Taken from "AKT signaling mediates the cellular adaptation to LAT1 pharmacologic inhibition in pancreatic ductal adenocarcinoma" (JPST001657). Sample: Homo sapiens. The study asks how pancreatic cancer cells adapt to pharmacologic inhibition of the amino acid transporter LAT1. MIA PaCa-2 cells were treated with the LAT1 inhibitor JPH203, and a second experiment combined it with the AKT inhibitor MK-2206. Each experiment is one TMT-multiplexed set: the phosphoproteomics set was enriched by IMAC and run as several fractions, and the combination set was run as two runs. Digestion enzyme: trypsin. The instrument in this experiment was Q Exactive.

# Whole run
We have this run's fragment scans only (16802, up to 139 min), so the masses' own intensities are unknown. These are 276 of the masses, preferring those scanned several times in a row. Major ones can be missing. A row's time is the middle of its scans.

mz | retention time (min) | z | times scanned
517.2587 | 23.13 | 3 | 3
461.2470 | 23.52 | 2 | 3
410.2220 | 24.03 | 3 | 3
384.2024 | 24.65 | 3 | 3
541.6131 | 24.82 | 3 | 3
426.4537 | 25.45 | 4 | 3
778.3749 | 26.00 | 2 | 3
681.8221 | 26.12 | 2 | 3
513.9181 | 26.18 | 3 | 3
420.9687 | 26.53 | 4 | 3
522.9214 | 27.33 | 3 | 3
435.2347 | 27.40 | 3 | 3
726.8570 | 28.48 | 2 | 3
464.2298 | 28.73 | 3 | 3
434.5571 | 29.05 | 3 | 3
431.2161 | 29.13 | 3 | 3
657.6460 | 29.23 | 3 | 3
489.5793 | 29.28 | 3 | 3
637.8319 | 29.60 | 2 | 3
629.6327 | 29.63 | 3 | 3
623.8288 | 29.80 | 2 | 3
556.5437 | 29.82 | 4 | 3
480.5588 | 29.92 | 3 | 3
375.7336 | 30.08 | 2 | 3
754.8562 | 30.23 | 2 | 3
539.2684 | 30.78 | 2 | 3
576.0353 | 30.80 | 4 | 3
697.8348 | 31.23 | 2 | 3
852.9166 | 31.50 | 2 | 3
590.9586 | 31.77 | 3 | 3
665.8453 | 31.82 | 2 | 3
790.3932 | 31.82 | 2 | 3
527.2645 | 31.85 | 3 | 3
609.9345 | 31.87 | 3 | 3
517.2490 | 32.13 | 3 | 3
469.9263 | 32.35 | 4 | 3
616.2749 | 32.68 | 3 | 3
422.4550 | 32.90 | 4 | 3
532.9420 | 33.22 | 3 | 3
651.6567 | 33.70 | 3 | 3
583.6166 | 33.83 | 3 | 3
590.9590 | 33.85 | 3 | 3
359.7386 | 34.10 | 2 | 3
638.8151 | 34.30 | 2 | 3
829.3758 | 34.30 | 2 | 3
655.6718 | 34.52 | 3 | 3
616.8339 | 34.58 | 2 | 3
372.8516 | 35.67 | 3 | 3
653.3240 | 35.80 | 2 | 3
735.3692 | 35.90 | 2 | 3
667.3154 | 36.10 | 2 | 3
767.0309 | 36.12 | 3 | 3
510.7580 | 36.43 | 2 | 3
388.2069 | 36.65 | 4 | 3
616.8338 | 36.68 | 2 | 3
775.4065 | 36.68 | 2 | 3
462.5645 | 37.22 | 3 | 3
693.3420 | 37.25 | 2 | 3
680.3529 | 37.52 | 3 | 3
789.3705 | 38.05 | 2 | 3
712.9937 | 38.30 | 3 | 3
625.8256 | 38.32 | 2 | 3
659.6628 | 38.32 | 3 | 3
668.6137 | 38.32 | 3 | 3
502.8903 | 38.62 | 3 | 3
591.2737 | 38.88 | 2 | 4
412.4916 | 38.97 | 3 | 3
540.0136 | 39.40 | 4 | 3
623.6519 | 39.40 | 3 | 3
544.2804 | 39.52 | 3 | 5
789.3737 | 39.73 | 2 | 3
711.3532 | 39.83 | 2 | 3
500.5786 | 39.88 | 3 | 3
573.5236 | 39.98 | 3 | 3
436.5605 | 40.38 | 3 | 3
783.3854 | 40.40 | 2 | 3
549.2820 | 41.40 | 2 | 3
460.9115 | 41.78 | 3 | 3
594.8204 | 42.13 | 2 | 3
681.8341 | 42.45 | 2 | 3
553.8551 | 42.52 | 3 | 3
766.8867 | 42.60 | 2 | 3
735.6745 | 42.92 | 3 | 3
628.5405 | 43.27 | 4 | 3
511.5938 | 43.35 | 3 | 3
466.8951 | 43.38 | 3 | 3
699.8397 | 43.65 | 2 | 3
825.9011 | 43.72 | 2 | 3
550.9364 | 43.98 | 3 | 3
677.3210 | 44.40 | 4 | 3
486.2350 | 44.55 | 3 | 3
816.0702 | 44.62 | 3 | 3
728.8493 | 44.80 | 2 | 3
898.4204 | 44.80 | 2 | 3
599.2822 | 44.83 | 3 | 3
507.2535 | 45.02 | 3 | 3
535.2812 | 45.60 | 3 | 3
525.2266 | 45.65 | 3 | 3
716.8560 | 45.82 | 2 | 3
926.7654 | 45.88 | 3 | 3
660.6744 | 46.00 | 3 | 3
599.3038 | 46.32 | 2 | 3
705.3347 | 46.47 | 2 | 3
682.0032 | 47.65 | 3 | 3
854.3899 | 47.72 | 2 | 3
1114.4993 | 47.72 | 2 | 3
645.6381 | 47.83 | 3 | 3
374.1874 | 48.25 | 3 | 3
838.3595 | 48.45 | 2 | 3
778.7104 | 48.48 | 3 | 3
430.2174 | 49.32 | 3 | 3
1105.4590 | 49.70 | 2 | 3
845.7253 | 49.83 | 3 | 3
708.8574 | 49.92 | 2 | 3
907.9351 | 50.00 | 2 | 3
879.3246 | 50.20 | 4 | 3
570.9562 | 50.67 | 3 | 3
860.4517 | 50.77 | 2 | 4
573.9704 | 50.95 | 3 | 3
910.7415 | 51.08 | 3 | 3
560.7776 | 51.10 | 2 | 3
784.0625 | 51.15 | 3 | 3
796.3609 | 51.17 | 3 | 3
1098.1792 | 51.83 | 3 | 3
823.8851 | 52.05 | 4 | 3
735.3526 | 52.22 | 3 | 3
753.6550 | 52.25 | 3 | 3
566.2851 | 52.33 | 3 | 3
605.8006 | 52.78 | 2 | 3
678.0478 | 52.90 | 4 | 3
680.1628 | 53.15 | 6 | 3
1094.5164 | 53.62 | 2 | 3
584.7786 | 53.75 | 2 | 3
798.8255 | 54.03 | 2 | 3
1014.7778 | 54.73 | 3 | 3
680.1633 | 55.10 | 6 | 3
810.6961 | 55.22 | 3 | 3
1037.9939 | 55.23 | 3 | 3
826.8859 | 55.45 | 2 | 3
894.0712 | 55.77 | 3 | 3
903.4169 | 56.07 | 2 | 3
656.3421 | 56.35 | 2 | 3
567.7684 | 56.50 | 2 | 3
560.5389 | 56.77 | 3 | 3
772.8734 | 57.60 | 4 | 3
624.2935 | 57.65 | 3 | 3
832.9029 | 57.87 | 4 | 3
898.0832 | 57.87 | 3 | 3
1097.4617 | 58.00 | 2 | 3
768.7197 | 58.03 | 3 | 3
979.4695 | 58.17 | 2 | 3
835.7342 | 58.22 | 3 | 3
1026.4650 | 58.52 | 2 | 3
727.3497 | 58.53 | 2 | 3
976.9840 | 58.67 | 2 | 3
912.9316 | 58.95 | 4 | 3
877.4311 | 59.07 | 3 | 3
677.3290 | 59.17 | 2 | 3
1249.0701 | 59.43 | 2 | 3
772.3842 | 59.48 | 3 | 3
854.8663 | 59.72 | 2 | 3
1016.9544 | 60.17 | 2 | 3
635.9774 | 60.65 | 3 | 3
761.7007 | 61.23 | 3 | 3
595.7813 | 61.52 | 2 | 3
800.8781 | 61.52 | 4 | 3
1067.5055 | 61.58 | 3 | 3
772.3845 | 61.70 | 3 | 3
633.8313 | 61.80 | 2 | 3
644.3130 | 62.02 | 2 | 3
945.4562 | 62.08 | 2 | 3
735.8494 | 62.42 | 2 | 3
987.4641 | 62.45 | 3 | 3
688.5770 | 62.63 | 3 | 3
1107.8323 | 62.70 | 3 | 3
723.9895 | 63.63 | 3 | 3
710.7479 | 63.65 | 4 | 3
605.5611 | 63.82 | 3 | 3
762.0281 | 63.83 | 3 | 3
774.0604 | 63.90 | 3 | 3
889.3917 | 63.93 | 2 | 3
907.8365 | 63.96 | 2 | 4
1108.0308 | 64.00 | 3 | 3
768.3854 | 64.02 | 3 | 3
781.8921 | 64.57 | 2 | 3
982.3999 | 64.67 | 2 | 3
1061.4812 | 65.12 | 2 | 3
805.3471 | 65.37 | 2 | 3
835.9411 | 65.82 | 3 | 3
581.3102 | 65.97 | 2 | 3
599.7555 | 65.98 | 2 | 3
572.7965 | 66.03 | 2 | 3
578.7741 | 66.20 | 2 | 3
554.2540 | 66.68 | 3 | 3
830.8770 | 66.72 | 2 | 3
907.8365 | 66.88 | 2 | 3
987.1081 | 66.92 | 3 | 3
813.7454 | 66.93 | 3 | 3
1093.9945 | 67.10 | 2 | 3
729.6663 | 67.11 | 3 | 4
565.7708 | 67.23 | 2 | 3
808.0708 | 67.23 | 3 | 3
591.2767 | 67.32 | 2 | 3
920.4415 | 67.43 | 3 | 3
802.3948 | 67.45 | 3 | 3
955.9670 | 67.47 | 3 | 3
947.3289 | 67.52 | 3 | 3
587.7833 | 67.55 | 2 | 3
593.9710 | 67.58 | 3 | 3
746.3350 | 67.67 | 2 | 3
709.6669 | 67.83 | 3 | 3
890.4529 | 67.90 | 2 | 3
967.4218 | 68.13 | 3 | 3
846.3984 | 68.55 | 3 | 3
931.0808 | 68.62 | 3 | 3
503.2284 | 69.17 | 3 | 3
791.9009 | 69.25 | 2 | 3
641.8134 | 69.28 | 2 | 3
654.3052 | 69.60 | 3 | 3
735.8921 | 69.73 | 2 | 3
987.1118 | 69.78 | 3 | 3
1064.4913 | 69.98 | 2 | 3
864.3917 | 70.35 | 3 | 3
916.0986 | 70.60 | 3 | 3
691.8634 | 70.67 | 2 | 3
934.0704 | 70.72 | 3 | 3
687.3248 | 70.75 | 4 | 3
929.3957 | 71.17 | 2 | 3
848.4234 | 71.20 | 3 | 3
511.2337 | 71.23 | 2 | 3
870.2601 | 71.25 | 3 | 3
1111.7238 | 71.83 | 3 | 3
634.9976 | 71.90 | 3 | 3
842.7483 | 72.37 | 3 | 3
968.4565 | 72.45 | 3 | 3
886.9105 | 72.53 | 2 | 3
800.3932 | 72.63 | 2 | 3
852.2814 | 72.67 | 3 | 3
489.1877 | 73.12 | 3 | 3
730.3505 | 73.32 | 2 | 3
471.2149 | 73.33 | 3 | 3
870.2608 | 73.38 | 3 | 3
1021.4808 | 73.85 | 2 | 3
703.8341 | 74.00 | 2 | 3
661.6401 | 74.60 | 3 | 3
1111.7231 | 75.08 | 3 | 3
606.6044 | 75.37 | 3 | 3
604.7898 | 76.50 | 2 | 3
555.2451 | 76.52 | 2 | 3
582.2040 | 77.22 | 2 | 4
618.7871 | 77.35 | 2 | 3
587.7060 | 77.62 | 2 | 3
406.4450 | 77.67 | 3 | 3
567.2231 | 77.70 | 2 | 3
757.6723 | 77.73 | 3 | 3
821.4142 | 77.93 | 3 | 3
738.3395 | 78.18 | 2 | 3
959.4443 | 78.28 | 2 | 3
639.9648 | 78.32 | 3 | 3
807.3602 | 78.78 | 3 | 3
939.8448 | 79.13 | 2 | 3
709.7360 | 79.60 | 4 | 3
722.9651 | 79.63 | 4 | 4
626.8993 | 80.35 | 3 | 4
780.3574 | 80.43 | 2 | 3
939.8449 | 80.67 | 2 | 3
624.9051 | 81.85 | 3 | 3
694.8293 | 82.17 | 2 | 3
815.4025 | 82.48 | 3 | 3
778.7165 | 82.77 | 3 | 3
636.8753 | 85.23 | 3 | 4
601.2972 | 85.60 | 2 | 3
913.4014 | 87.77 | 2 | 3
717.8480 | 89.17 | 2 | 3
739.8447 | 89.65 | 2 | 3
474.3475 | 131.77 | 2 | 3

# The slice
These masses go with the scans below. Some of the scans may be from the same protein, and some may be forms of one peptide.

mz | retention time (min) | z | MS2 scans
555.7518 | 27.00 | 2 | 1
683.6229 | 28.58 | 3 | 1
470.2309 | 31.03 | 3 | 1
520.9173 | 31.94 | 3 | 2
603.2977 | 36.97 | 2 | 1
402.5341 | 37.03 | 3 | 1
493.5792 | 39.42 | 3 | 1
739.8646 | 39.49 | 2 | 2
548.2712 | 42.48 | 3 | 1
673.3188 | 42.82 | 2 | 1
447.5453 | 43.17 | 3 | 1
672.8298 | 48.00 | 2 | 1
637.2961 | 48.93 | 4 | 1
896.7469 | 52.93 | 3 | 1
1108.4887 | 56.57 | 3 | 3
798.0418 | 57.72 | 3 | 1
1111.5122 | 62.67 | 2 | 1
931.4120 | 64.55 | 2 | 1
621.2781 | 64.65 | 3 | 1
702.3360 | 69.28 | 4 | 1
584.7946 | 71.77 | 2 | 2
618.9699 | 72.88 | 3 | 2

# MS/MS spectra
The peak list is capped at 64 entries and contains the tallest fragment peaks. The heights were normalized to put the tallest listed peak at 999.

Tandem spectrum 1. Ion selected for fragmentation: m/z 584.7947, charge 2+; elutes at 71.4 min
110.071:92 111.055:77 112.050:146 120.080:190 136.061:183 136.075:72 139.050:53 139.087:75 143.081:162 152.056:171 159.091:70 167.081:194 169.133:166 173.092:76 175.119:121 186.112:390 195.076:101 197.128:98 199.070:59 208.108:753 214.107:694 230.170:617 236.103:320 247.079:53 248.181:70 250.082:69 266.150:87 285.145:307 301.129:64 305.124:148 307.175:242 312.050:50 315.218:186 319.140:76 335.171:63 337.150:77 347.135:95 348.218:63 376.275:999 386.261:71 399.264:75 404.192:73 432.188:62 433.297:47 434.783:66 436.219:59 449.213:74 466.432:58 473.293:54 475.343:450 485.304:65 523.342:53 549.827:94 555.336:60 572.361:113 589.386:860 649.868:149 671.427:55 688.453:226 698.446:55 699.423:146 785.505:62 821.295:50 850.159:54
Match: [Acetyl]-SSS[Phospho]PVNVK[TMT6plex] [more likely than not]; or [Acetyl]-SS[Phospho]SPVNVK[TMT6plex] [less likely]; or [Acetyl]-S[Phospho]SSPVNVK[TMT6plex] [less likely]
Assigned peaks for the leading candidate: [(376.275, "y1"), (475.343, "y2"), (589.386, "y3"), (688.453, "y4"), (785.505, "y5"), (572.361, "y3-NH3"), (671.427, "y4-NH3"), (199.070, "b2-H2O"), (230.170, "cleaved tag")]

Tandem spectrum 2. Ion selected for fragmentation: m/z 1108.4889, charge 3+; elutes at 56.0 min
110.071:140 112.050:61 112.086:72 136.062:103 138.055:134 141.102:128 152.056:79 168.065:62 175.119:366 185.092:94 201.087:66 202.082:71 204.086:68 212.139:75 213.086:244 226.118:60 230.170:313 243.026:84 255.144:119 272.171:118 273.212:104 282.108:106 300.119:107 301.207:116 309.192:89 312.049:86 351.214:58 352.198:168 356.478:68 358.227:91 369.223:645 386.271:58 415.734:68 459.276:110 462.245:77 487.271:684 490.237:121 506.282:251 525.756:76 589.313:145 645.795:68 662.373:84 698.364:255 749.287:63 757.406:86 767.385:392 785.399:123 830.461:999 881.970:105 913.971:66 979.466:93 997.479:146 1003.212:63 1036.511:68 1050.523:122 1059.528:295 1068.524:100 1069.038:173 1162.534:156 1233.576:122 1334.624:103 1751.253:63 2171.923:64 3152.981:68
Match: [TMT6plex]-AGEPNSPDAEEANS[Phospho]PDVTAGC[Carbamidomethyl]DPAGVHPPR [highly likely]
Assigned peaks: [(175.119, "y1"), (272.171, "y2"), (369.223, "y3"), (506.282, "y4"), (662.373, "y6"), (830.461, "y8"), (415.734, "y8++"), (1162.534, "y11"), (1233.576, "y12"), (1334.624, "y13"), (301.207, "b1"), (358.227, "b2"), (487.271, "b3"), (698.364, "b5"), (785.399, "b6"), (997.479, "b8"), (255.144, "y2-NH3"), (351.214, "y3-H2O"), (352.198, "y3-NH3"), (767.385, "b6-H2O"), (979.466, "b8-H2O"), (273.212, "a1"), (459.276, "a3"), (757.406, "a6"), (185.092, "int(SP)"), (201.087, "int(AE)"), (202.082, "int(NS)"), (213.086, "int(PD)"), (226.118, "int(PAG)"), (282.108, "int(SPD-H2O)"), (300.119, "int(SPD)"), (462.245, "int(PAGVH)"), (110.071, "imm(H)"), (112.086, "imm(R-NH3)"), (230.170, "cleaved tag")]

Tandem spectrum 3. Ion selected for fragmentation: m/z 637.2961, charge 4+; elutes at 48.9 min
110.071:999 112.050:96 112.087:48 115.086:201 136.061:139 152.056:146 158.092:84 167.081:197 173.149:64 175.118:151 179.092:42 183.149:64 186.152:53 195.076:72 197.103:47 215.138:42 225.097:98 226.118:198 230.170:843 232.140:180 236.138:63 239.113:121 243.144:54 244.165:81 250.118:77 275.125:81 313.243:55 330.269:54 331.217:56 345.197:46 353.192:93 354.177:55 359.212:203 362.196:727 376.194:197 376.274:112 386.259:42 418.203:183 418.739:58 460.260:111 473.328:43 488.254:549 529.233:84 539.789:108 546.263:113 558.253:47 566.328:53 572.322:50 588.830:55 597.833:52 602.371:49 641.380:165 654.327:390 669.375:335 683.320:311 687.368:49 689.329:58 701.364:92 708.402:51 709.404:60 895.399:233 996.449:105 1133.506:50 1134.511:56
Match: [TMT6plex]-EEPS[Phospho]PLNLSHHTPDHQGEGR [highly likely]
Assigned peaks: [(175.118, "y1"), (232.140, "y2"), (418.203, "y4"), (546.263, "y5"), (683.320, "y6"), (895.399, "y8"), (996.449, "y9"), (1133.506, "y10"), (359.212, "b1"), (488.254, "b2"), (158.092, "y1-NH3"), (529.233, "y5-NH3"), (558.253, "y10-H2O++"), (654.327, "b4-H3PO4"), (331.217, "a1"), (460.260, "a2"), (197.103, "int(SH-CO)"), (225.097, "int(SH)"), (239.113, "int(HT)"), (275.125, "int(HH)"), (110.071, "imm(H)"), (112.087, "imm(R-NH3)"), (230.170, "cleaved tag"), (1134.511, "y10 iso1")]

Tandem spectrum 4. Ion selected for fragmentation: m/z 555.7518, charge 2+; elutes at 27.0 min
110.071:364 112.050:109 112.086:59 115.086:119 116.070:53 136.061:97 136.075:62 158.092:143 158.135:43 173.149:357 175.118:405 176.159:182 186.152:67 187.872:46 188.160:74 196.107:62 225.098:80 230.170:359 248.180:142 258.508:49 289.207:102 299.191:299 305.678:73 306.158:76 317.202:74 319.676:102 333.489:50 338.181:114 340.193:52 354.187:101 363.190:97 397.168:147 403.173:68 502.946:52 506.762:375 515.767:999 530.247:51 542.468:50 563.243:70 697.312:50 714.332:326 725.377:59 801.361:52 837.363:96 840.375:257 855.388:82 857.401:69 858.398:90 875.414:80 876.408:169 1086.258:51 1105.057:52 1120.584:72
Match: [TMT6plex]-S[Phospho]PSHSMR [highly likely]
Assigned peaks: [(175.118, "y1"), (306.158, "y2"), (530.247, "y4"), (714.332, "y6"), (397.168, "b1"), (403.173, "b5++"), (158.092, "y1-NH3"), (697.312, "y6-NH3"), (563.243, "b3-H2O"), (354.187, "b5-H3PO4++"), (506.762, "precursor-H3PO4++"), (110.071, "imm(H)"), (112.086, "imm(R-NH3)"), (230.170, "cleaved tag")]

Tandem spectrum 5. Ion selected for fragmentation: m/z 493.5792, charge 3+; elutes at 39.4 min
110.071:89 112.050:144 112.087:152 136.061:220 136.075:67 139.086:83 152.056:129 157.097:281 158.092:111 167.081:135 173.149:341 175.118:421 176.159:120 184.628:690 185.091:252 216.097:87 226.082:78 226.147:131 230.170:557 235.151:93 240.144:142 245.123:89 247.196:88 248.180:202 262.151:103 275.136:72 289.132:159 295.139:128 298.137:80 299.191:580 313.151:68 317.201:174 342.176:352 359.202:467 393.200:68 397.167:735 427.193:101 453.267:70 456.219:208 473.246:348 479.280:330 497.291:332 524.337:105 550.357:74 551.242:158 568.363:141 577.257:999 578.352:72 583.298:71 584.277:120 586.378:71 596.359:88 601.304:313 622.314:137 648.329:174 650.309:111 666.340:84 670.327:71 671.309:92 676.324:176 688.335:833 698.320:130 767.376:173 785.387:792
Match: [TMT6plex]-S[Phospho]PTVPSQNPSR [almost certain]
Assigned peaks: [(175.118, "y1"), (262.151, "y2"), (359.202, "y3"), (473.246, "y4"), (601.304, "y5"), (688.335, "y6"), (785.387, "y7"), (393.200, "y7++"), (397.167, "b1"), (158.092, "y1-NH3"), (245.123, "y2-NH3"), (342.176, "y3-NH3"), (456.219, "y4-NH3"), (583.298, "y5-H2O"), (584.277, "y5-NH3"), (670.327, "y6-H2O"), (671.309, "y6-NH3"), (767.376, "y7-H2O"), (497.291, "b3-H3PO4"), (577.257, "b3-H2O"), (596.359, "b4-H3PO4"), (676.324, "b4-H2O"), (157.097, "int(PS-CO)"), (167.081, "int(PS-H2O)"), (185.091, "int(PS)"), (216.097, "int(SQ)"), (295.139, "int(PSQ-H2O)"), (313.151, "int(PSQ)"), (427.193, "int(PSQN)"), (112.087, "imm(R-NH3)"), (230.170, "cleaved tag")]

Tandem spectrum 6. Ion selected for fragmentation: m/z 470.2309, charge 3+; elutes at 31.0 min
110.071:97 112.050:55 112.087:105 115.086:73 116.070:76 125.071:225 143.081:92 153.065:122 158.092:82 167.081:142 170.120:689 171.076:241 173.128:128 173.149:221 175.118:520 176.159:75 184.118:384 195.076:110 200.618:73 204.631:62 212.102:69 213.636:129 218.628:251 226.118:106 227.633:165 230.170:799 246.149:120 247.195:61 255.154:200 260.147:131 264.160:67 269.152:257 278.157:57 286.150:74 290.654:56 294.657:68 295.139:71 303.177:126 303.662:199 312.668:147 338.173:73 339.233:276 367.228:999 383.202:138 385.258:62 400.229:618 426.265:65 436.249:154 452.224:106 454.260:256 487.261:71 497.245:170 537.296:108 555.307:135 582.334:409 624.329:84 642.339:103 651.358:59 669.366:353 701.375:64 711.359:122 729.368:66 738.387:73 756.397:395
Match: [TMT6plex]-HSTSSLS[Phospho]PQR [almost certain]
Assigned peaks: [(175.118, "y1"), (303.177, "y2"), (400.229, "y3"), (200.618, "y3++"), (367.228, "b1"), (184.118, "b1++"), (454.260, "b2"), (227.633, "b2++"), (555.307, "b3"), (278.157, "b3++"), (642.339, "b4"), (729.368, "b5"), (158.092, "y1-NH3"), (286.150, "y2-NH3"), (383.202, "y3-NH3"), (582.334, "y5-H3PO4"), (669.366, "y6-H3PO4"), (756.397, "y7-H3PO4"), (436.249, "b2-H2O"), (218.628, "b2-H2O++"), (537.296, "b3-H2O"), (269.152, "b3-H2O++"), (624.329, "b4-H2O"), (312.668, "b4-H2O++"), (711.359, "b5-H2O"), (339.233, "a1"), (426.265, "a2"), (701.375, "a5"), (226.118, "int(PQ)"), (110.071, "imm(H)"), (112.087, "imm(R-NH3)"), (230.170, "cleaved tag")]

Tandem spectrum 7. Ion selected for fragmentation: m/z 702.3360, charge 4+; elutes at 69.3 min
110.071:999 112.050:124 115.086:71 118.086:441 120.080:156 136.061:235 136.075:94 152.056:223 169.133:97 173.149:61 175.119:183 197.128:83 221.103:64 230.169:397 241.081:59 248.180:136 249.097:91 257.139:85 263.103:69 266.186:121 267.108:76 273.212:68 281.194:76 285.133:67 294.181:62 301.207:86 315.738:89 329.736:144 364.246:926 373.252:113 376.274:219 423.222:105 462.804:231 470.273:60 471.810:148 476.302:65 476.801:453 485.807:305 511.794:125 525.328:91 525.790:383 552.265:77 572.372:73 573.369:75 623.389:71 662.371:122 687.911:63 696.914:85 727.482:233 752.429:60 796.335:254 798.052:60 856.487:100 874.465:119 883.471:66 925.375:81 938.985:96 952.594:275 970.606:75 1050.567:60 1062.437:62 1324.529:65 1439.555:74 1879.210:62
Match: [TMT6plex]-AK[TMT6plex]S[Phospho]PQPPVEEEDEHFDDTVV [more likely than not]
Assigned peaks: [(118.086, "y1"), (301.207, "b1"), (329.736, "b2++"), (1050.567, "b5"), (525.790, "b5++"), (727.482, "b3-H3PO4"), (364.246, "b3-H3PO4++"), (952.594, "b5-H3PO4"), (476.801, "b5-H3PO4++"), (525.328, "b6-H3PO4++"), (623.389, "b8-H3PO4++"), (687.911, "b9-H3PO4++"), (752.429, "b10-H3PO4++"), (874.465, "b12-H3PO4++"), (938.985, "b13-H3PO4++"), (273.212, "a1"), (169.133, "int(PV-CO)"), (197.128, "int(PV)"), (249.097, "int(EH-H2O)"), (257.139, "int(HF-CO)"), (263.103, "int(FD)"), (267.108, "int(EH)"), (285.133, "int(HF)"), (294.181, "int(PPV)"), (423.222, "int(PPVE)"), (552.265, "int(PPVEE)"), (110.071, "imm(H)"), (120.080, "imm(F)"), (230.169, "cleaved tag")]

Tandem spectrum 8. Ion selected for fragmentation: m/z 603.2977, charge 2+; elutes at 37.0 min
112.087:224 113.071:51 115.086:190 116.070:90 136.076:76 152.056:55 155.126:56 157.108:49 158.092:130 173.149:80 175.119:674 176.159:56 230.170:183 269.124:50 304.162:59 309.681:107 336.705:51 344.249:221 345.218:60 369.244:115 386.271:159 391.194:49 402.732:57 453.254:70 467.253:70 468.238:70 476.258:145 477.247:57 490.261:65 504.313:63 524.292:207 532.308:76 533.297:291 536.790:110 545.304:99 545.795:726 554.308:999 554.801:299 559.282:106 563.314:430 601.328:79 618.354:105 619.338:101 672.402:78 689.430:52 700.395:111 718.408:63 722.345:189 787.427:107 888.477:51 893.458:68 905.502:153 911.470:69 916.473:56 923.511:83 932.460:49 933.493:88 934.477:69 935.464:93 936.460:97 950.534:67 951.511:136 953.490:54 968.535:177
Match: [TMT6plex]-RYS[Phospho]VSER [highly likely]
Assigned peaks: [(175.119, "y1"), (304.162, "y2"), (391.194, "y3"), (490.261, "y4"), (386.271, "b1"), (157.108, "y1-H2O"), (158.092, "y1-NH3"), (559.282, "y5-H3PO4"), (722.345, "y6-H3PO4"), (532.308, "b2-NH3"), (618.354, "b3-H3PO4"), (402.732, "b5-H3PO4++"), (933.493, "b6-H3PO4"), (467.253, "b6-H3PO4++"), (554.308, "precursor-H3PO4++"), (112.087, "imm(R-NH3)"), (136.076, "imm(Y)"), (230.170, "cleaved tag")]

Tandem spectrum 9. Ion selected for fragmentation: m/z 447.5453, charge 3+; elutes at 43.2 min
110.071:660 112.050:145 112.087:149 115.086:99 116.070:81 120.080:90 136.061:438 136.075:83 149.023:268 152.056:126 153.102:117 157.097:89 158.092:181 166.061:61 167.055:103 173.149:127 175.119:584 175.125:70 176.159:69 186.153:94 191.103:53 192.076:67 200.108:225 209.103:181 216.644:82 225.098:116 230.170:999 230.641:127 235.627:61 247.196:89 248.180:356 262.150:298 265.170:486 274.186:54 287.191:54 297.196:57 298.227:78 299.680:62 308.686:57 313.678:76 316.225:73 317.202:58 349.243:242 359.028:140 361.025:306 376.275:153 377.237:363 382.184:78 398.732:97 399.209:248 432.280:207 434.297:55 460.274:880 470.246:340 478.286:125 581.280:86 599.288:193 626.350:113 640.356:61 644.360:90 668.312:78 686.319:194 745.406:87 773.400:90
Match: [TMT6plex]-FT[Phospho]PSEAHSR [more likely than not]; or [TMT6plex]-FTPS[Phospho]EAHSR [less likely]
Assigned peaks for the leading candidate: [(175.119, "y1"), (262.150, "y2"), (399.209, "y3"), (200.108, "y3++"), (470.246, "y4"), (235.627, "y4++"), (599.288, "y5"), (686.319, "y6"), (377.237, "b1"), (158.092, "y1-NH3"), (382.184, "y3-NH3"), (191.103, "y3-H2O++"), (581.280, "y5-H2O"), (668.312, "y6-H2O"), (460.274, "b2-H3PO4"), (644.360, "b4-H3PO4"), (773.400, "b5-H3PO4"), (349.243, "a1"), (209.103, "int(AH)"), (225.098, "int(HS)"), (110.071, "imm(H)"), (112.087, "imm(R-NH3)"), (120.080, "imm(F)"), (230.170, "cleaved tag")]

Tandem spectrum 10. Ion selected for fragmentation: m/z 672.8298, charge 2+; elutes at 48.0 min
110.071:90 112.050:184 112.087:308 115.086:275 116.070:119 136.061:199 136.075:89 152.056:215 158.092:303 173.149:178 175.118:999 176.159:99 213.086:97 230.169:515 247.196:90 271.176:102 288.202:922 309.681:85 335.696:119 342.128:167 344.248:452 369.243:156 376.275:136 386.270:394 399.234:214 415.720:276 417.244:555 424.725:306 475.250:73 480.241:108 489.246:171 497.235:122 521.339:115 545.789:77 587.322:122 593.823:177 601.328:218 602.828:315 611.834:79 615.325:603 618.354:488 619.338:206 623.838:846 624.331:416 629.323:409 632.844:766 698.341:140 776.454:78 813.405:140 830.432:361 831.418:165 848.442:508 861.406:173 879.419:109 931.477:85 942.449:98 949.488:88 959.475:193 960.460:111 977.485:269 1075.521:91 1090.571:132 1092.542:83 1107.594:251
Match: [TMT6plex]-RYS[Phospho]PDELR [almost certain]
Assigned peaks: [(175.118, "y1"), (288.202, "y2"), (417.244, "y3"), (629.323, "y5"), (386.270, "b1"), (158.092, "y1-NH3"), (271.176, "y2-NH3"), (399.234, "y3-H2O"), (698.341, "y6-H3PO4"), (861.406, "y7-H3PO4"), (618.354, "b3-H3PO4"), (830.432, "b5-H3PO4"), (415.720, "b5-H3PO4++"), (959.475, "b6-H3PO4"), (480.241, "b6-H3PO4++"), (521.339, "a2"), (623.838, "precursor-H3PO4++"), (213.086, "int(PD)"), (342.128, "int(PDE)"), (112.087, "imm(R-NH3)"), (136.075, "imm(Y)"), (230.169, "cleaved tag")]

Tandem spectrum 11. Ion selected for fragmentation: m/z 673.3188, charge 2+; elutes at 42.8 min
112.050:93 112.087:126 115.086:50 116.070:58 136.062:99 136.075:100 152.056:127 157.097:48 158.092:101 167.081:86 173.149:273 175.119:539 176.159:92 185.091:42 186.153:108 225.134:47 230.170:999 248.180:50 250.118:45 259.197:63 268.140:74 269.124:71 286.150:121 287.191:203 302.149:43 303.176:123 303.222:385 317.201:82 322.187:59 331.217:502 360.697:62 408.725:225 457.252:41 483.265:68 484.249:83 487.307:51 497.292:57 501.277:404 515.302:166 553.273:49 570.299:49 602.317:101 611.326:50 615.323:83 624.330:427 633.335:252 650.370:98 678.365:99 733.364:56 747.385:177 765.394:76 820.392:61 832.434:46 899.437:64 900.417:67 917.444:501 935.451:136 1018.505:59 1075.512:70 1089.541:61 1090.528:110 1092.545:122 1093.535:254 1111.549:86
Match: [TMT6plex]-TPSYS[Phospho]PTQR [almost certain]
Assigned peaks: [(175.119, "y1"), (303.176, "y2"), (501.277, "y4"), (331.217, "b1"), (515.302, "b3"), (678.365, "b4"), (158.092, "y1-NH3"), (286.150, "y2-NH3"), (483.265, "y4-H2O"), (484.249, "y4-NH3"), (570.299, "y5-H3PO4"), (733.364, "y6-H3PO4"), (820.392, "y7-H3PO4"), (917.444, "y8-H3PO4"), (497.292, "b3-H2O"), (747.385, "b5-H3PO4"), (303.222, "a1"), (487.307, "a3"), (650.370, "a4"), (624.330, "precursor-H3PO4++"), (157.097, "int(PS-CO)"), (167.081, "int(PS-H2O)"), (185.091, "int(PS)"), (112.087, "imm(R-NH3)"), (136.075, "imm(Y)"), (230.170, "cleaved tag")]

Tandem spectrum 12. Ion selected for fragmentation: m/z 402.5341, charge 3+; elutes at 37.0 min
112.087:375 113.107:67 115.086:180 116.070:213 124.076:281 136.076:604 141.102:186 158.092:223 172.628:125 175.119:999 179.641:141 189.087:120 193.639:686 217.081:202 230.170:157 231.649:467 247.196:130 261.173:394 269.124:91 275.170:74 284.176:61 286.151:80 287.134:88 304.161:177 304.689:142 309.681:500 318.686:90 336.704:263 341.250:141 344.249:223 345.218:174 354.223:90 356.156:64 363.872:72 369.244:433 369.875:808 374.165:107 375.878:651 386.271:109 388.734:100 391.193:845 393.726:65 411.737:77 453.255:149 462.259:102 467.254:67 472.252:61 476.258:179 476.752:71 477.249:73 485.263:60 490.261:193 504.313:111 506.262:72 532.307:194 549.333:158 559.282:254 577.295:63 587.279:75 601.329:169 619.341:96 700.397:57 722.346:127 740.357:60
The same neutral mass as scan 8, at another charge and at about the same time. Shared peaks include scan 8's b1, y1, y2, y3 and y4.
Match: [TMT6plex]-RYS[Phospho]VSER [almost certain]
Assigned peaks: [(175.119, "y1"), (304.161, "y2"), (391.193, "y3"), (490.261, "y4"), (386.271, "b1"), (193.639, "b1++"), (549.333, "b2"), (275.170, "b2++"), (158.092, "y1-NH3"), (286.151, "y2-H2O"), (287.134, "y2-NH3"), (374.165, "y3-NH3"), (472.252, "y4-H2O"), (559.282, "y5-H3PO4"), (722.346, "y6-H3PO4"), (532.307, "b2-NH3"), (309.681, "b3-H3PO4++"), (467.254, "b6-H3PO4++"), (369.875, "precursor-H3PO4+++"), (189.087, "int(SE-CO)"), (217.081, "int(SE)"), (112.087, "imm(R-NH3)"), (136.076, "imm(Y)"), (230.170, "cleaved tag")]

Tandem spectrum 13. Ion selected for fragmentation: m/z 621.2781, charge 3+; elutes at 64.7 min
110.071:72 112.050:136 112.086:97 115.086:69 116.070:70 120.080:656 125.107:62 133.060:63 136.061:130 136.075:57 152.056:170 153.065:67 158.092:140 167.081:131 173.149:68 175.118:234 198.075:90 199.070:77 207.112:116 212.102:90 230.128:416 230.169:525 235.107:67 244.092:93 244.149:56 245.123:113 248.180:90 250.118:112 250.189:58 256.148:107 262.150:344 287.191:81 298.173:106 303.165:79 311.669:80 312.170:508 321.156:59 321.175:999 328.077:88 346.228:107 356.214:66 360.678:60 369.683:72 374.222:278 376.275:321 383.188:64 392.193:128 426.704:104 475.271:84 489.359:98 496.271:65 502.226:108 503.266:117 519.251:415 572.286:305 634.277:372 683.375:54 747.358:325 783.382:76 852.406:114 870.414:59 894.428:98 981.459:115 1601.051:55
Match: [TMT6plex]-GSES[Phospho]PNSFLDQESR [almost certain]
Assigned peaks: [(175.118, "y1"), (262.150, "y2"), (519.251, "y4"), (634.277, "y5"), (747.358, "y6"), (894.428, "y7"), (981.459, "y8"), (287.191, "b1"), (374.222, "b2"), (503.266, "b3"), (158.092, "y1-NH3"), (245.123, "y2-NH3"), (502.226, "y4-NH3"), (356.214, "b2-H2O"), (572.286, "b4-H3PO4"), (783.382, "b6-H3PO4"), (870.414, "b7-H3PO4"), (346.228, "a2"), (475.271, "a3"), (112.086, "imm(R-NH3)"), (120.080, "imm(F)"), (230.169, "cleaved tag")]

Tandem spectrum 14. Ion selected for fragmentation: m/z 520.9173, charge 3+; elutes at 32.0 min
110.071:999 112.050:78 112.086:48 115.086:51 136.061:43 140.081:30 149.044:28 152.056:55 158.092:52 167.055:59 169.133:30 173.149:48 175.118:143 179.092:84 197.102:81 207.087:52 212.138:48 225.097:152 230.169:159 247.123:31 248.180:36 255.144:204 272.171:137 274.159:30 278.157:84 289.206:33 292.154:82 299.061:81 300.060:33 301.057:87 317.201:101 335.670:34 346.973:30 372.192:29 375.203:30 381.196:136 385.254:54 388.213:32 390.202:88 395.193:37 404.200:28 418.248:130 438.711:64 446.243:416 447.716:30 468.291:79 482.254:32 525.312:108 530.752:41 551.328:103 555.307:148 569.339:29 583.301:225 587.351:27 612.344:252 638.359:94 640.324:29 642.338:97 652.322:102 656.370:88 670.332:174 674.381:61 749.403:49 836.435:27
Match: [TMT6plex]-SEHSHS[Phospho]TTLPR [about even]; or [TMT6plex]-SEHSHSTT[Phospho]LPR [about even]; or [TMT6plex]-SEHSHST[Phospho]TLPR [less likely]
Assigned peaks for the leading candidate: [(175.118, "y1"), (272.171, "y2"), (385.254, "y3"), (587.351, "y5"), (317.201, "b1"), (446.243, "b2"), (583.301, "b3"), (292.154, "b3++"), (670.332, "b4"), (335.670, "b4++"), (404.200, "b5++"), (158.092, "y1-NH3"), (255.144, "y2-NH3"), (468.291, "y4-H2O"), (569.339, "y5-H2O"), (656.370, "y6-H3PO4"), (652.322, "b4-H2O"), (395.193, "b5-H2O++"), (438.711, "b6-H3PO4++"), (289.206, "a1"), (418.248, "a2"), (555.307, "a3"), (642.338, "a4"), (197.102, "int(HS-CO)"), (207.087, "int(HS-H2O)"), (225.097, "int(HS)"), (110.071, "imm(H)"), (112.086, "imm(R-NH3)"), (230.169, "cleaved tag")]

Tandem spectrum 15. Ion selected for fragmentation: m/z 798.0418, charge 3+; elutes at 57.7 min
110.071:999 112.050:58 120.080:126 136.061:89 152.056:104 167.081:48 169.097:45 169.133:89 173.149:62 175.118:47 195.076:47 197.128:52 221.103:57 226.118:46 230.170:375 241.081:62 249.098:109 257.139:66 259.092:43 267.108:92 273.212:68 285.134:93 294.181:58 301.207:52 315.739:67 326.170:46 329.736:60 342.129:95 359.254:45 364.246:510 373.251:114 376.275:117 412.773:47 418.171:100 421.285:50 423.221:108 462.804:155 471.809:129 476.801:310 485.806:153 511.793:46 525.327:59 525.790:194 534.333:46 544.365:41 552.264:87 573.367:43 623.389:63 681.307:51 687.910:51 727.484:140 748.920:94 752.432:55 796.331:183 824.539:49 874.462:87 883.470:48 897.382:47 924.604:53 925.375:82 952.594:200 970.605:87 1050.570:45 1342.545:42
Match: [TMT6plex]-AK[TMT6plex]S[Phospho]PQPPVEEEDEHFD [almost certain]
Assigned peaks: [(418.171, "y3"), (1342.545, "y11"), (301.207, "b1"), (329.736, "b2++"), (1050.570, "b5"), (525.790, "b5++"), (727.484, "b3-H3PO4"), (364.246, "b3-H3PO4++"), (824.539, "b4-H3PO4"), (412.773, "b4-H3PO4++"), (952.594, "b5-H3PO4"), (476.801, "b5-H3PO4++"), (525.327, "b6-H3PO4++"), (623.389, "b8-H3PO4++"), (687.910, "b9-H3PO4++"), (752.432, "b10-H3PO4++"), (874.462, "b12-H3PO4++"), (273.212, "a1"), (169.133, "int(PV-CO)"), (197.128, "int(PV)"), (226.118, "int(PQ)"), (241.081, "int(EE-H2O)"), (249.098, "int(EH-H2O)"), (257.139, "int(HF-CO)"), (259.092, "int(EE)"), (267.108, "int(EH)"), (285.134, "int(HF)"), (294.181, "int(PPV)"), (326.170, "int(PVE)"), (423.221, "int(PPVE)"), (552.264, "int(PPVEE)"), (681.307, "int(PPVEEE)"), (110.071, "imm(H)"), (120.080, "imm(F)"), (230.170, "cleaved tag")]

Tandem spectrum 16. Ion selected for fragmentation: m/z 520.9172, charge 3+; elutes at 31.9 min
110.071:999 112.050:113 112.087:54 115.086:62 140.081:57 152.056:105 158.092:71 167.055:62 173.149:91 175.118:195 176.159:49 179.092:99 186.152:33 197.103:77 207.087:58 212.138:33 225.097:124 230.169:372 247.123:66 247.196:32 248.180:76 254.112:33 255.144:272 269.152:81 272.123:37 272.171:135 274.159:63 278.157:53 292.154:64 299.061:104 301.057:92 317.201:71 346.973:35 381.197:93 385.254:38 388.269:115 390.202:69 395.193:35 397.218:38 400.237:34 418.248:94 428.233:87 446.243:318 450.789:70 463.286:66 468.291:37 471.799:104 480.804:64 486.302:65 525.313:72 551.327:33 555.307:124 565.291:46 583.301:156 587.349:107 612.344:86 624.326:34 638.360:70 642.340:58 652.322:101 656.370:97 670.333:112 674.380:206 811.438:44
Match: [TMT6plex]-SEHS[Phospho]HSTTLPR [highly likely]; or [TMT6plex]-SEHSHS[Phospho]TTLPR [less likely]
Assigned peaks for the leading candidate: [(175.118, "y1"), (272.171, "y2"), (385.254, "y3"), (486.302, "y4"), (587.349, "y5"), (674.380, "y6"), (811.438, "y7"), (317.201, "b1"), (446.243, "b2"), (583.301, "b3"), (292.154, "b3++"), (158.092, "y1-NH3"), (255.144, "y2-NH3"), (468.291, "y4-H2O"), (656.370, "y6-H2O"), (397.218, "y7-H2O++"), (428.233, "b2-H2O"), (565.291, "b3-H2O"), (652.322, "b4-H3PO4"), (395.193, "b5-H3PO4++"), (418.248, "a2"), (555.307, "a3"), (197.103, "int(HS-CO)"), (207.087, "int(HS-H2O)"), (225.097, "int(HS)"), (110.071, "imm(H)"), (112.087, "imm(R-NH3)"), (230.169, "cleaved tag")]

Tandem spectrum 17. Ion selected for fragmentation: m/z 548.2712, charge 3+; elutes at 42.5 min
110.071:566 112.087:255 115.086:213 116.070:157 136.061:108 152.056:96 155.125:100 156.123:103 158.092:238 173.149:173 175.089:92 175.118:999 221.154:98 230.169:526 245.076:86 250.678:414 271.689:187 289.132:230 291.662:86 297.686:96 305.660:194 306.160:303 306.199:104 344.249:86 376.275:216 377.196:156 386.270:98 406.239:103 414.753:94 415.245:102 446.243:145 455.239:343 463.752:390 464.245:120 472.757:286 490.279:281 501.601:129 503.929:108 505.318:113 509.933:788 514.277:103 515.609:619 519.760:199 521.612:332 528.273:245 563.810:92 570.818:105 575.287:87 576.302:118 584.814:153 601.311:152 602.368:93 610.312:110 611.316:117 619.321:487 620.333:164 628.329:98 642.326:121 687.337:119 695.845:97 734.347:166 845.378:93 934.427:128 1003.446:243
Match: [TMT6plex]-RRS[Phospho]AEDELAMR [almost certain]
Assigned peaks: [(175.118, "y1"), (306.160, "y2"), (377.196, "y3"), (490.279, "y4"), (619.321, "y5"), (734.347, "y6"), (934.427, "y8"), (386.270, "b1"), (271.689, "b2++"), (158.092, "y1-NH3"), (289.132, "y2-NH3"), (601.311, "y5-H2O"), (845.378, "y7-H2O"), (1003.446, "y9-H3PO4"), (306.199, "b3-H3PO4++"), (406.239, "b5-H3PO4++"), (463.752, "b6-H3PO4++"), (528.273, "b7-H3PO4++"), (584.814, "b8-H3PO4++"), (620.333, "b9-H3PO4++"), (515.609, "precursor-H3PO4+++"), (245.076, "int(ED)"), (112.087, "imm(R-NH3)"), (230.169, "cleaved tag")]

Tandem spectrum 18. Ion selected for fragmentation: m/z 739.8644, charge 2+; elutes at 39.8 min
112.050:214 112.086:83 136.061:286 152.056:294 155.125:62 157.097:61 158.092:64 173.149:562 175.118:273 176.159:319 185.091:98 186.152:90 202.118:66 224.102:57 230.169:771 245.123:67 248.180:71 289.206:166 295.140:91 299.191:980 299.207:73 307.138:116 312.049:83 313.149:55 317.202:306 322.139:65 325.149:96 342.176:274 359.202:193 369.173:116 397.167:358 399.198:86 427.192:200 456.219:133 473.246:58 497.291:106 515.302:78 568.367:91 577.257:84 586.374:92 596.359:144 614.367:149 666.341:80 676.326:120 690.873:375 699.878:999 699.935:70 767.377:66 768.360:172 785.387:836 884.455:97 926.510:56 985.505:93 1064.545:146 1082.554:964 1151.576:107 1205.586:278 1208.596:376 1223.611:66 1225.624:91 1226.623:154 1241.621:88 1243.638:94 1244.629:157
The same neutral mass as scan 5, in a different charge state and at about the same time. Shared peaks include scan 5's b1, y1, y3, y4 and y7.
Match: [TMT6plex]-S[Phospho]PTVPSQNPSR [almost certain]
Assigned peaks: [(175.118, "y1"), (359.202, "y3"), (473.246, "y4"), (785.387, "y7"), (884.455, "y8"), (985.505, "y9"), (1082.554, "y10"), (397.167, "b1"), (158.092, "y1-NH3"), (245.123, "y2-NH3"), (342.176, "y3-NH3"), (456.219, "y4-NH3"), (767.377, "y7-H2O"), (768.360, "y7-NH3"), (1064.545, "y10-H2O"), (497.291, "b3-H3PO4"), (577.257, "b3-H2O"), (596.359, "b4-H3PO4"), (676.326, "b4-H2O"), (369.173, "a1"), (690.873, "precursor-H3PO4++"), (295.140, "int(PSQ-H2O)"), (313.149, "int(PSQ)"), (427.192, "int(PSQN)"), (112.086, "imm(R-NH3)"), (230.169, "cleaved tag")]

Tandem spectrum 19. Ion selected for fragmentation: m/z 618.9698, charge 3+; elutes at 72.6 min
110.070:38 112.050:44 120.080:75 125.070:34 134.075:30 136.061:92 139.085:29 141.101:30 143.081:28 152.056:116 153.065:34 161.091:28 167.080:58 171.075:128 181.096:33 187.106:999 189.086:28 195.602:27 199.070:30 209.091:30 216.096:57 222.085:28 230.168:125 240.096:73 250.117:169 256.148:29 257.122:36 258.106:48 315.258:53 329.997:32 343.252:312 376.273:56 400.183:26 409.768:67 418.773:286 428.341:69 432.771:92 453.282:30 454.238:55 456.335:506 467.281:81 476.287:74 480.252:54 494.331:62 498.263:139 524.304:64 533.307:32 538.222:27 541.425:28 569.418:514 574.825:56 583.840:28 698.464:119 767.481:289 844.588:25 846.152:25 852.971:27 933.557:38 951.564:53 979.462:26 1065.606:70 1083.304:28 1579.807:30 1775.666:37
Match: [TMT6plex]-LIIES[Phospho]PSNTSSTEPA [almost certain]
Assigned peaks: [(187.106, "y2"), (343.252, "b1"), (456.335, "b2"), (569.418, "b3"), (698.464, "b4"), (767.481, "b5-H3PO4"), (951.564, "b7-H3PO4"), (1065.606, "b8-H3PO4"), (315.258, "a1"), (428.341, "a2"), (541.425, "a3"), (161.091, "int(TS-CO)"), (171.075, "int(TS-H2O)"), (189.086, "int(TS)"), (216.096, "int(NT)"), (400.183, "int(PSNT)"), (230.168, "cleaved tag")]

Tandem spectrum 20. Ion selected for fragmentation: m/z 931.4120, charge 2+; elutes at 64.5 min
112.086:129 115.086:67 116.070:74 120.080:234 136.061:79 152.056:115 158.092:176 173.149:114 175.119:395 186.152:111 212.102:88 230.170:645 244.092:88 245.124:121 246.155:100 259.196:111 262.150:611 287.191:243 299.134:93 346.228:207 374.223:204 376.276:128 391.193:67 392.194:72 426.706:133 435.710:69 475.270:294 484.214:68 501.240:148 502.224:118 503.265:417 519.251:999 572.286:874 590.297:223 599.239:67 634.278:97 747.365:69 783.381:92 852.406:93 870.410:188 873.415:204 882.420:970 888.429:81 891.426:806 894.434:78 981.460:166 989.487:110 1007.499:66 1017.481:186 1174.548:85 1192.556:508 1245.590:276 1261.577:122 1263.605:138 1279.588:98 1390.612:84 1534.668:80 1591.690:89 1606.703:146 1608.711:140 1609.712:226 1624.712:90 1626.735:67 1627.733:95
Same neutral mass as scan 13, in a different charge state and at about the same time. Shared peaks include scan 13's b3, y1, y2, y4, y5, y6, y7 and y8.
Match: [TMT6plex]-GSES[Phospho]PNSFLDQESR [almost certain]
Assigned peaks: [(175.119, "y1"), (262.150, "y2"), (391.193, "y3"), (519.251, "y4"), (634.278, "y5"), (747.365, "y6"), (894.434, "y7"), (981.460, "y8"), (1192.556, "y10"), (287.191, "b1"), (374.223, "b2"), (503.265, "b3"), (158.092, "y1-NH3"), (245.124, "y2-NH3"), (501.240, "y4-H2O"), (502.224, "y4-NH3"), (1174.548, "y10-H2O"), (1261.577, "y11-H3PO4"), (1390.612, "y12-H3PO4"), (572.286, "b4-H3PO4"), (783.381, "b6-H3PO4"), (870.410, "b7-H3PO4"), (1017.481, "b8-H3PO4"), (1245.590, "b10-H3PO4"), (259.196, "a1"), (346.228, "a2"), (475.270, "a3"), (882.420, "precursor-H3PO4++"), (212.102, "int(PN)"), (244.092, "int(DQ)"), (299.134, "int(PNS)"), (112.086, "imm(R-NH3)"), (120.080, "imm(F)"), (230.170, "cleaved tag")]

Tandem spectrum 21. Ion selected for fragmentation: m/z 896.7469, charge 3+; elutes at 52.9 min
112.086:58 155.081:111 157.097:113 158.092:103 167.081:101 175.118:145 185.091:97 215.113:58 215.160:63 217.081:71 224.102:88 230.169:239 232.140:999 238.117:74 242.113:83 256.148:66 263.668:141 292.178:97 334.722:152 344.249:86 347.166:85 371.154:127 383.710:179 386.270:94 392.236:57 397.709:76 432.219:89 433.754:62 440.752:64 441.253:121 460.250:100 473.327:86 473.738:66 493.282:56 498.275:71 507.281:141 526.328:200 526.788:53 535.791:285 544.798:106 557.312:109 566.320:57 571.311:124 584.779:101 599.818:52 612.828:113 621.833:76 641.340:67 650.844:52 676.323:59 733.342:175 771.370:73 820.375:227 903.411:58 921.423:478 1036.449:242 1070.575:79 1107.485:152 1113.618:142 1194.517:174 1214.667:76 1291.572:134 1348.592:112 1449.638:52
Match: [TMT6plex]-RAS[Phospho]GLSTEGATGPSADTSGSELDGR [almost certain]
Assigned peaks: [(175.118, "y1"), (232.140, "y2"), (347.166, "y3"), (460.250, "y4"), (676.323, "y6"), (733.342, "y7"), (820.375, "y8"), (921.423, "y9"), (1036.449, "y10"), (1107.485, "y11"), (1194.517, "y12"), (1291.572, "y13"), (1348.592, "y14"), (1449.638, "y15"), (386.270, "b1"), (397.709, "b5++"), (584.779, "b9++"), (158.092, "y1-NH3"), (215.113, "y2-NH3"), (903.411, "y9-H2O"), (526.328, "b3-H3PO4"), (263.668, "b3-H3PO4++"), (292.178, "b4-H3PO4++"), (392.236, "b6-H3PO4++"), (432.219, "b6-H2O++"), (507.281, "b8-H3PO4++"), (1070.575, "b9-H3PO4"), (535.791, "b9-H3PO4++"), (571.311, "b10-H3PO4++"), (621.833, "b11-H3PO4++"), (155.081, "int(GP)"), (157.097, "int(PS-CO)"), (167.081, "int(PS-H2O)"), (185.091, "int(PS)"), (217.081, "int(DT)"), (224.102, "int(GPS-H2O)"), (242.113, "int(GPS)"), (371.154, "int(PSAD)"), (112.086, "imm(R-NH3)"), (230.169, "cleaved tag")]

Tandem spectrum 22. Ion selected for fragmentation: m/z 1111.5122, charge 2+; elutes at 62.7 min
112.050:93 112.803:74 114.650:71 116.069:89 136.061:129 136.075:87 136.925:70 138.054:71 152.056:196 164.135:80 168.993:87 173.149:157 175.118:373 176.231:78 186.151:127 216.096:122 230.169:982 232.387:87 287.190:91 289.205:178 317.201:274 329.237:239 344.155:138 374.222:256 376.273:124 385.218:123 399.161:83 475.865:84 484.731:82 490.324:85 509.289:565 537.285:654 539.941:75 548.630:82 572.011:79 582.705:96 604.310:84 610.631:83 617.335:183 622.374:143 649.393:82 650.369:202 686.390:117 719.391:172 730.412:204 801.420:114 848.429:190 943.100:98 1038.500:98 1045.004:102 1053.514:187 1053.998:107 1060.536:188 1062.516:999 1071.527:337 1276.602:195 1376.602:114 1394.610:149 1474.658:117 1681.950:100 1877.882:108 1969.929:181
Match: [TMT6plex]-SGYIS[Phospho]ESENSEISQQVR [almost certain]
Assigned peaks: [(175.118, "y1"), (617.335, "y5"), (730.412, "y6"), (1060.536, "y9"), (1276.602, "y11"), (317.201, "b1"), (374.222, "b2"), (537.285, "b3"), (650.369, "b4"), (385.218, "y3-NH3"), (1474.658, "y13-H3PO4"), (719.391, "b5-H3PO4"), (848.429, "b6-H3PO4"), (1394.610, "b11-H3PO4"), (289.205, "a1"), (509.289, "a3"), (622.374, "a4"), (1062.516, "precursor-H3PO4++"), (216.096, "int(SQ)"), (344.155, "int(SQQ)"), (136.075, "imm(Y)"), (230.169, "cleaved tag")]

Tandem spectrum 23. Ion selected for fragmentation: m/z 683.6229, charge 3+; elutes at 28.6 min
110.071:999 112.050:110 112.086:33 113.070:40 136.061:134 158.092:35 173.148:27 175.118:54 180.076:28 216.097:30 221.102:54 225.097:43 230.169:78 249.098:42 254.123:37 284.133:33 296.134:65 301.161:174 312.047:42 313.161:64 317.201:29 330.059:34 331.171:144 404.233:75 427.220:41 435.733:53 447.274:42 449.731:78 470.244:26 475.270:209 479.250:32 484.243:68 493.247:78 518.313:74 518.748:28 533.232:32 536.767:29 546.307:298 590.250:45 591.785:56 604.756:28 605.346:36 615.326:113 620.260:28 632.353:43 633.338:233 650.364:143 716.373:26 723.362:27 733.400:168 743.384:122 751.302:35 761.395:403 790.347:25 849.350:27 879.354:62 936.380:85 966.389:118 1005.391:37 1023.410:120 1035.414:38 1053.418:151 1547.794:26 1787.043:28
Match: [TMT6plex]-SSAASQHSSQMSSDSS[Phospho]R [about even]; or [TMT6plex]-SSAASQHSSQMSSDS[Phospho]SR [about even]
Assigned peaks for the leading candidate: [(175.118, "y1"), (317.201, "b1"), (404.233, "b2"), (475.270, "b3"), (546.307, "b4"), (633.338, "b5"), (761.395, "b6"), (449.731, "b7++"), (493.247, "b8++"), (536.767, "b9++"), (158.092, "y1-NH3"), (331.171, "y3-H3PO4"), (533.232, "y5-H3PO4"), (620.260, "y6-H3PO4"), (751.302, "y7-H3PO4"), (879.354, "y8-H3PO4"), (966.389, "y9-H3PO4"), (1053.418, "y10-H3PO4"), (615.326, "b5-H2O"), (743.384, "b6-H2O"), (484.243, "b8-H2O++"), (591.785, "b10-H2O++"), (447.274, "a3"), (518.313, "a4"), (605.346, "a5"), (733.400, "a6"), (216.097, "int(SQ)"), (225.097, "int(HS)"), (110.071, "imm(H)"), (112.086, "imm(R-NH3)"), (230.169, "cleaved tag")]

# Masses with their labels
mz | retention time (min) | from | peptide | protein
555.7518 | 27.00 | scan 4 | [TMT6plex]-S[Phospho]PSHSMR | KMT2A
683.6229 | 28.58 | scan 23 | [TMT6plex]-SSAASQHSSQMSSDSS[Phospho]R (site uncertain) | KMT2A
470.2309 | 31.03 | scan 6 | [TMT6plex]-HSTSSLS[Phospho]PQR | KMT2A
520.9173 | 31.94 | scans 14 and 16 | [TMT6plex]-SEHS[Phospho]HSTTLPR (site uncertain) | ITGB4
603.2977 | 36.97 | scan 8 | [TMT6plex]-RYS[Phospho]VSER | KMT2A (or a close relative)
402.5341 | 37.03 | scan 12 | [TMT6plex]-RYS[Phospho]VSER | KMT2A (or a close relative)
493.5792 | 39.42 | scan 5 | [TMT6plex]-S[Phospho]PTVPSQNPSR | KMT2A
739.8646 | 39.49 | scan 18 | [TMT6plex]-S[Phospho]PTVPSQNPSR | KMT2A
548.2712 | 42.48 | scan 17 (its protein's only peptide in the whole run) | [TMT6plex]-RRS[Phospho]AEDELAMR | EXOSC2 (rests on one peptide)
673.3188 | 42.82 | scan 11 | [TMT6plex]-TPSYS[Phospho]PTQR | KMT2A
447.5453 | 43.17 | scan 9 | [TMT6plex]-FT[Phospho]PSEAHSR (site uncertain) | KMT2A
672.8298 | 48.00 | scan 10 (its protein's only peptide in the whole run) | [TMT6plex]-RYS[Phospho]PDELR | PHF10 (rests on one peptide)
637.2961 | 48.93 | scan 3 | [TMT6plex]-EEPS[Phospho]PLNLSHHTPDHQGEGR | ATXN1L
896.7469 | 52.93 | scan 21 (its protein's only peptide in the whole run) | [TMT6plex]-RAS[Phospho]GLSTEGATGPSADTSGSELDGR | NET1 (rests on one peptide)
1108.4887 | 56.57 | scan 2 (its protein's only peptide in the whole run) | [TMT6plex]-AGEPNSPDAEEANS[Phospho]PDVTAGC[Carbamidomethyl]DPAGVHPPR | NSUN2 (rests on one peptide)
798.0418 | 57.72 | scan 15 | [TMT6plex]-AK[TMT6plex]S[Phospho]PQPPVEEEDEHFD | HNRNPU
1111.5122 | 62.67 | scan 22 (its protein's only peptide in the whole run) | [TMT6plex]-SGYIS[Phospho]ESENSEISQQVR | ATAD5 (rests on one peptide)
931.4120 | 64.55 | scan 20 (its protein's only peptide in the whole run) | [TMT6plex]-GSES[Phospho]PNSFLDQESR | CNK3/IPCEF1 (or a close relative) (rests on one peptide)
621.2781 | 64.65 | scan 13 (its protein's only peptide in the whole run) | [TMT6plex]-GSES[Phospho]PNSFLDQESR | CNK3/IPCEF1 (or a close relative) (rests on one peptide)
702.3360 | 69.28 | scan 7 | [TMT6plex]-AK[TMT6plex]S[Phospho]PQPPVEEEDEHFDDTVV (uncertain) | HNRNPU, if the peptide is right
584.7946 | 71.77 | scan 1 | [Acetyl]-SSS[Phospho]PVNVK[TMT6plex] (site uncertain) | HNRNPU
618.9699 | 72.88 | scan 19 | [TMT6plex]-LIIES[Phospho]PSNTSSTEPA | COIL

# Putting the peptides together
- Scans 1 and 15: 2 peptides of Heterogeneous nuclear ribonucleoprotein U (HNRNPU, Q00839). These scans cover residues 2-9 and 269-284 of its 825 residues. Scan 7 may belong here too.
- Scans 4, 5, 6, 8, 9, 11, 12, 18 and 23: 7 peptides of Histone-lysine N-methyltransferase 2A (KMT2A, Q03164). These scans cover residues 462-478, 530-536, 702-710, 750-756, 2147-2155, 2195-2204 and 2938-2948 of its 3969 residues. 1 of the peptides could also come from a close relative.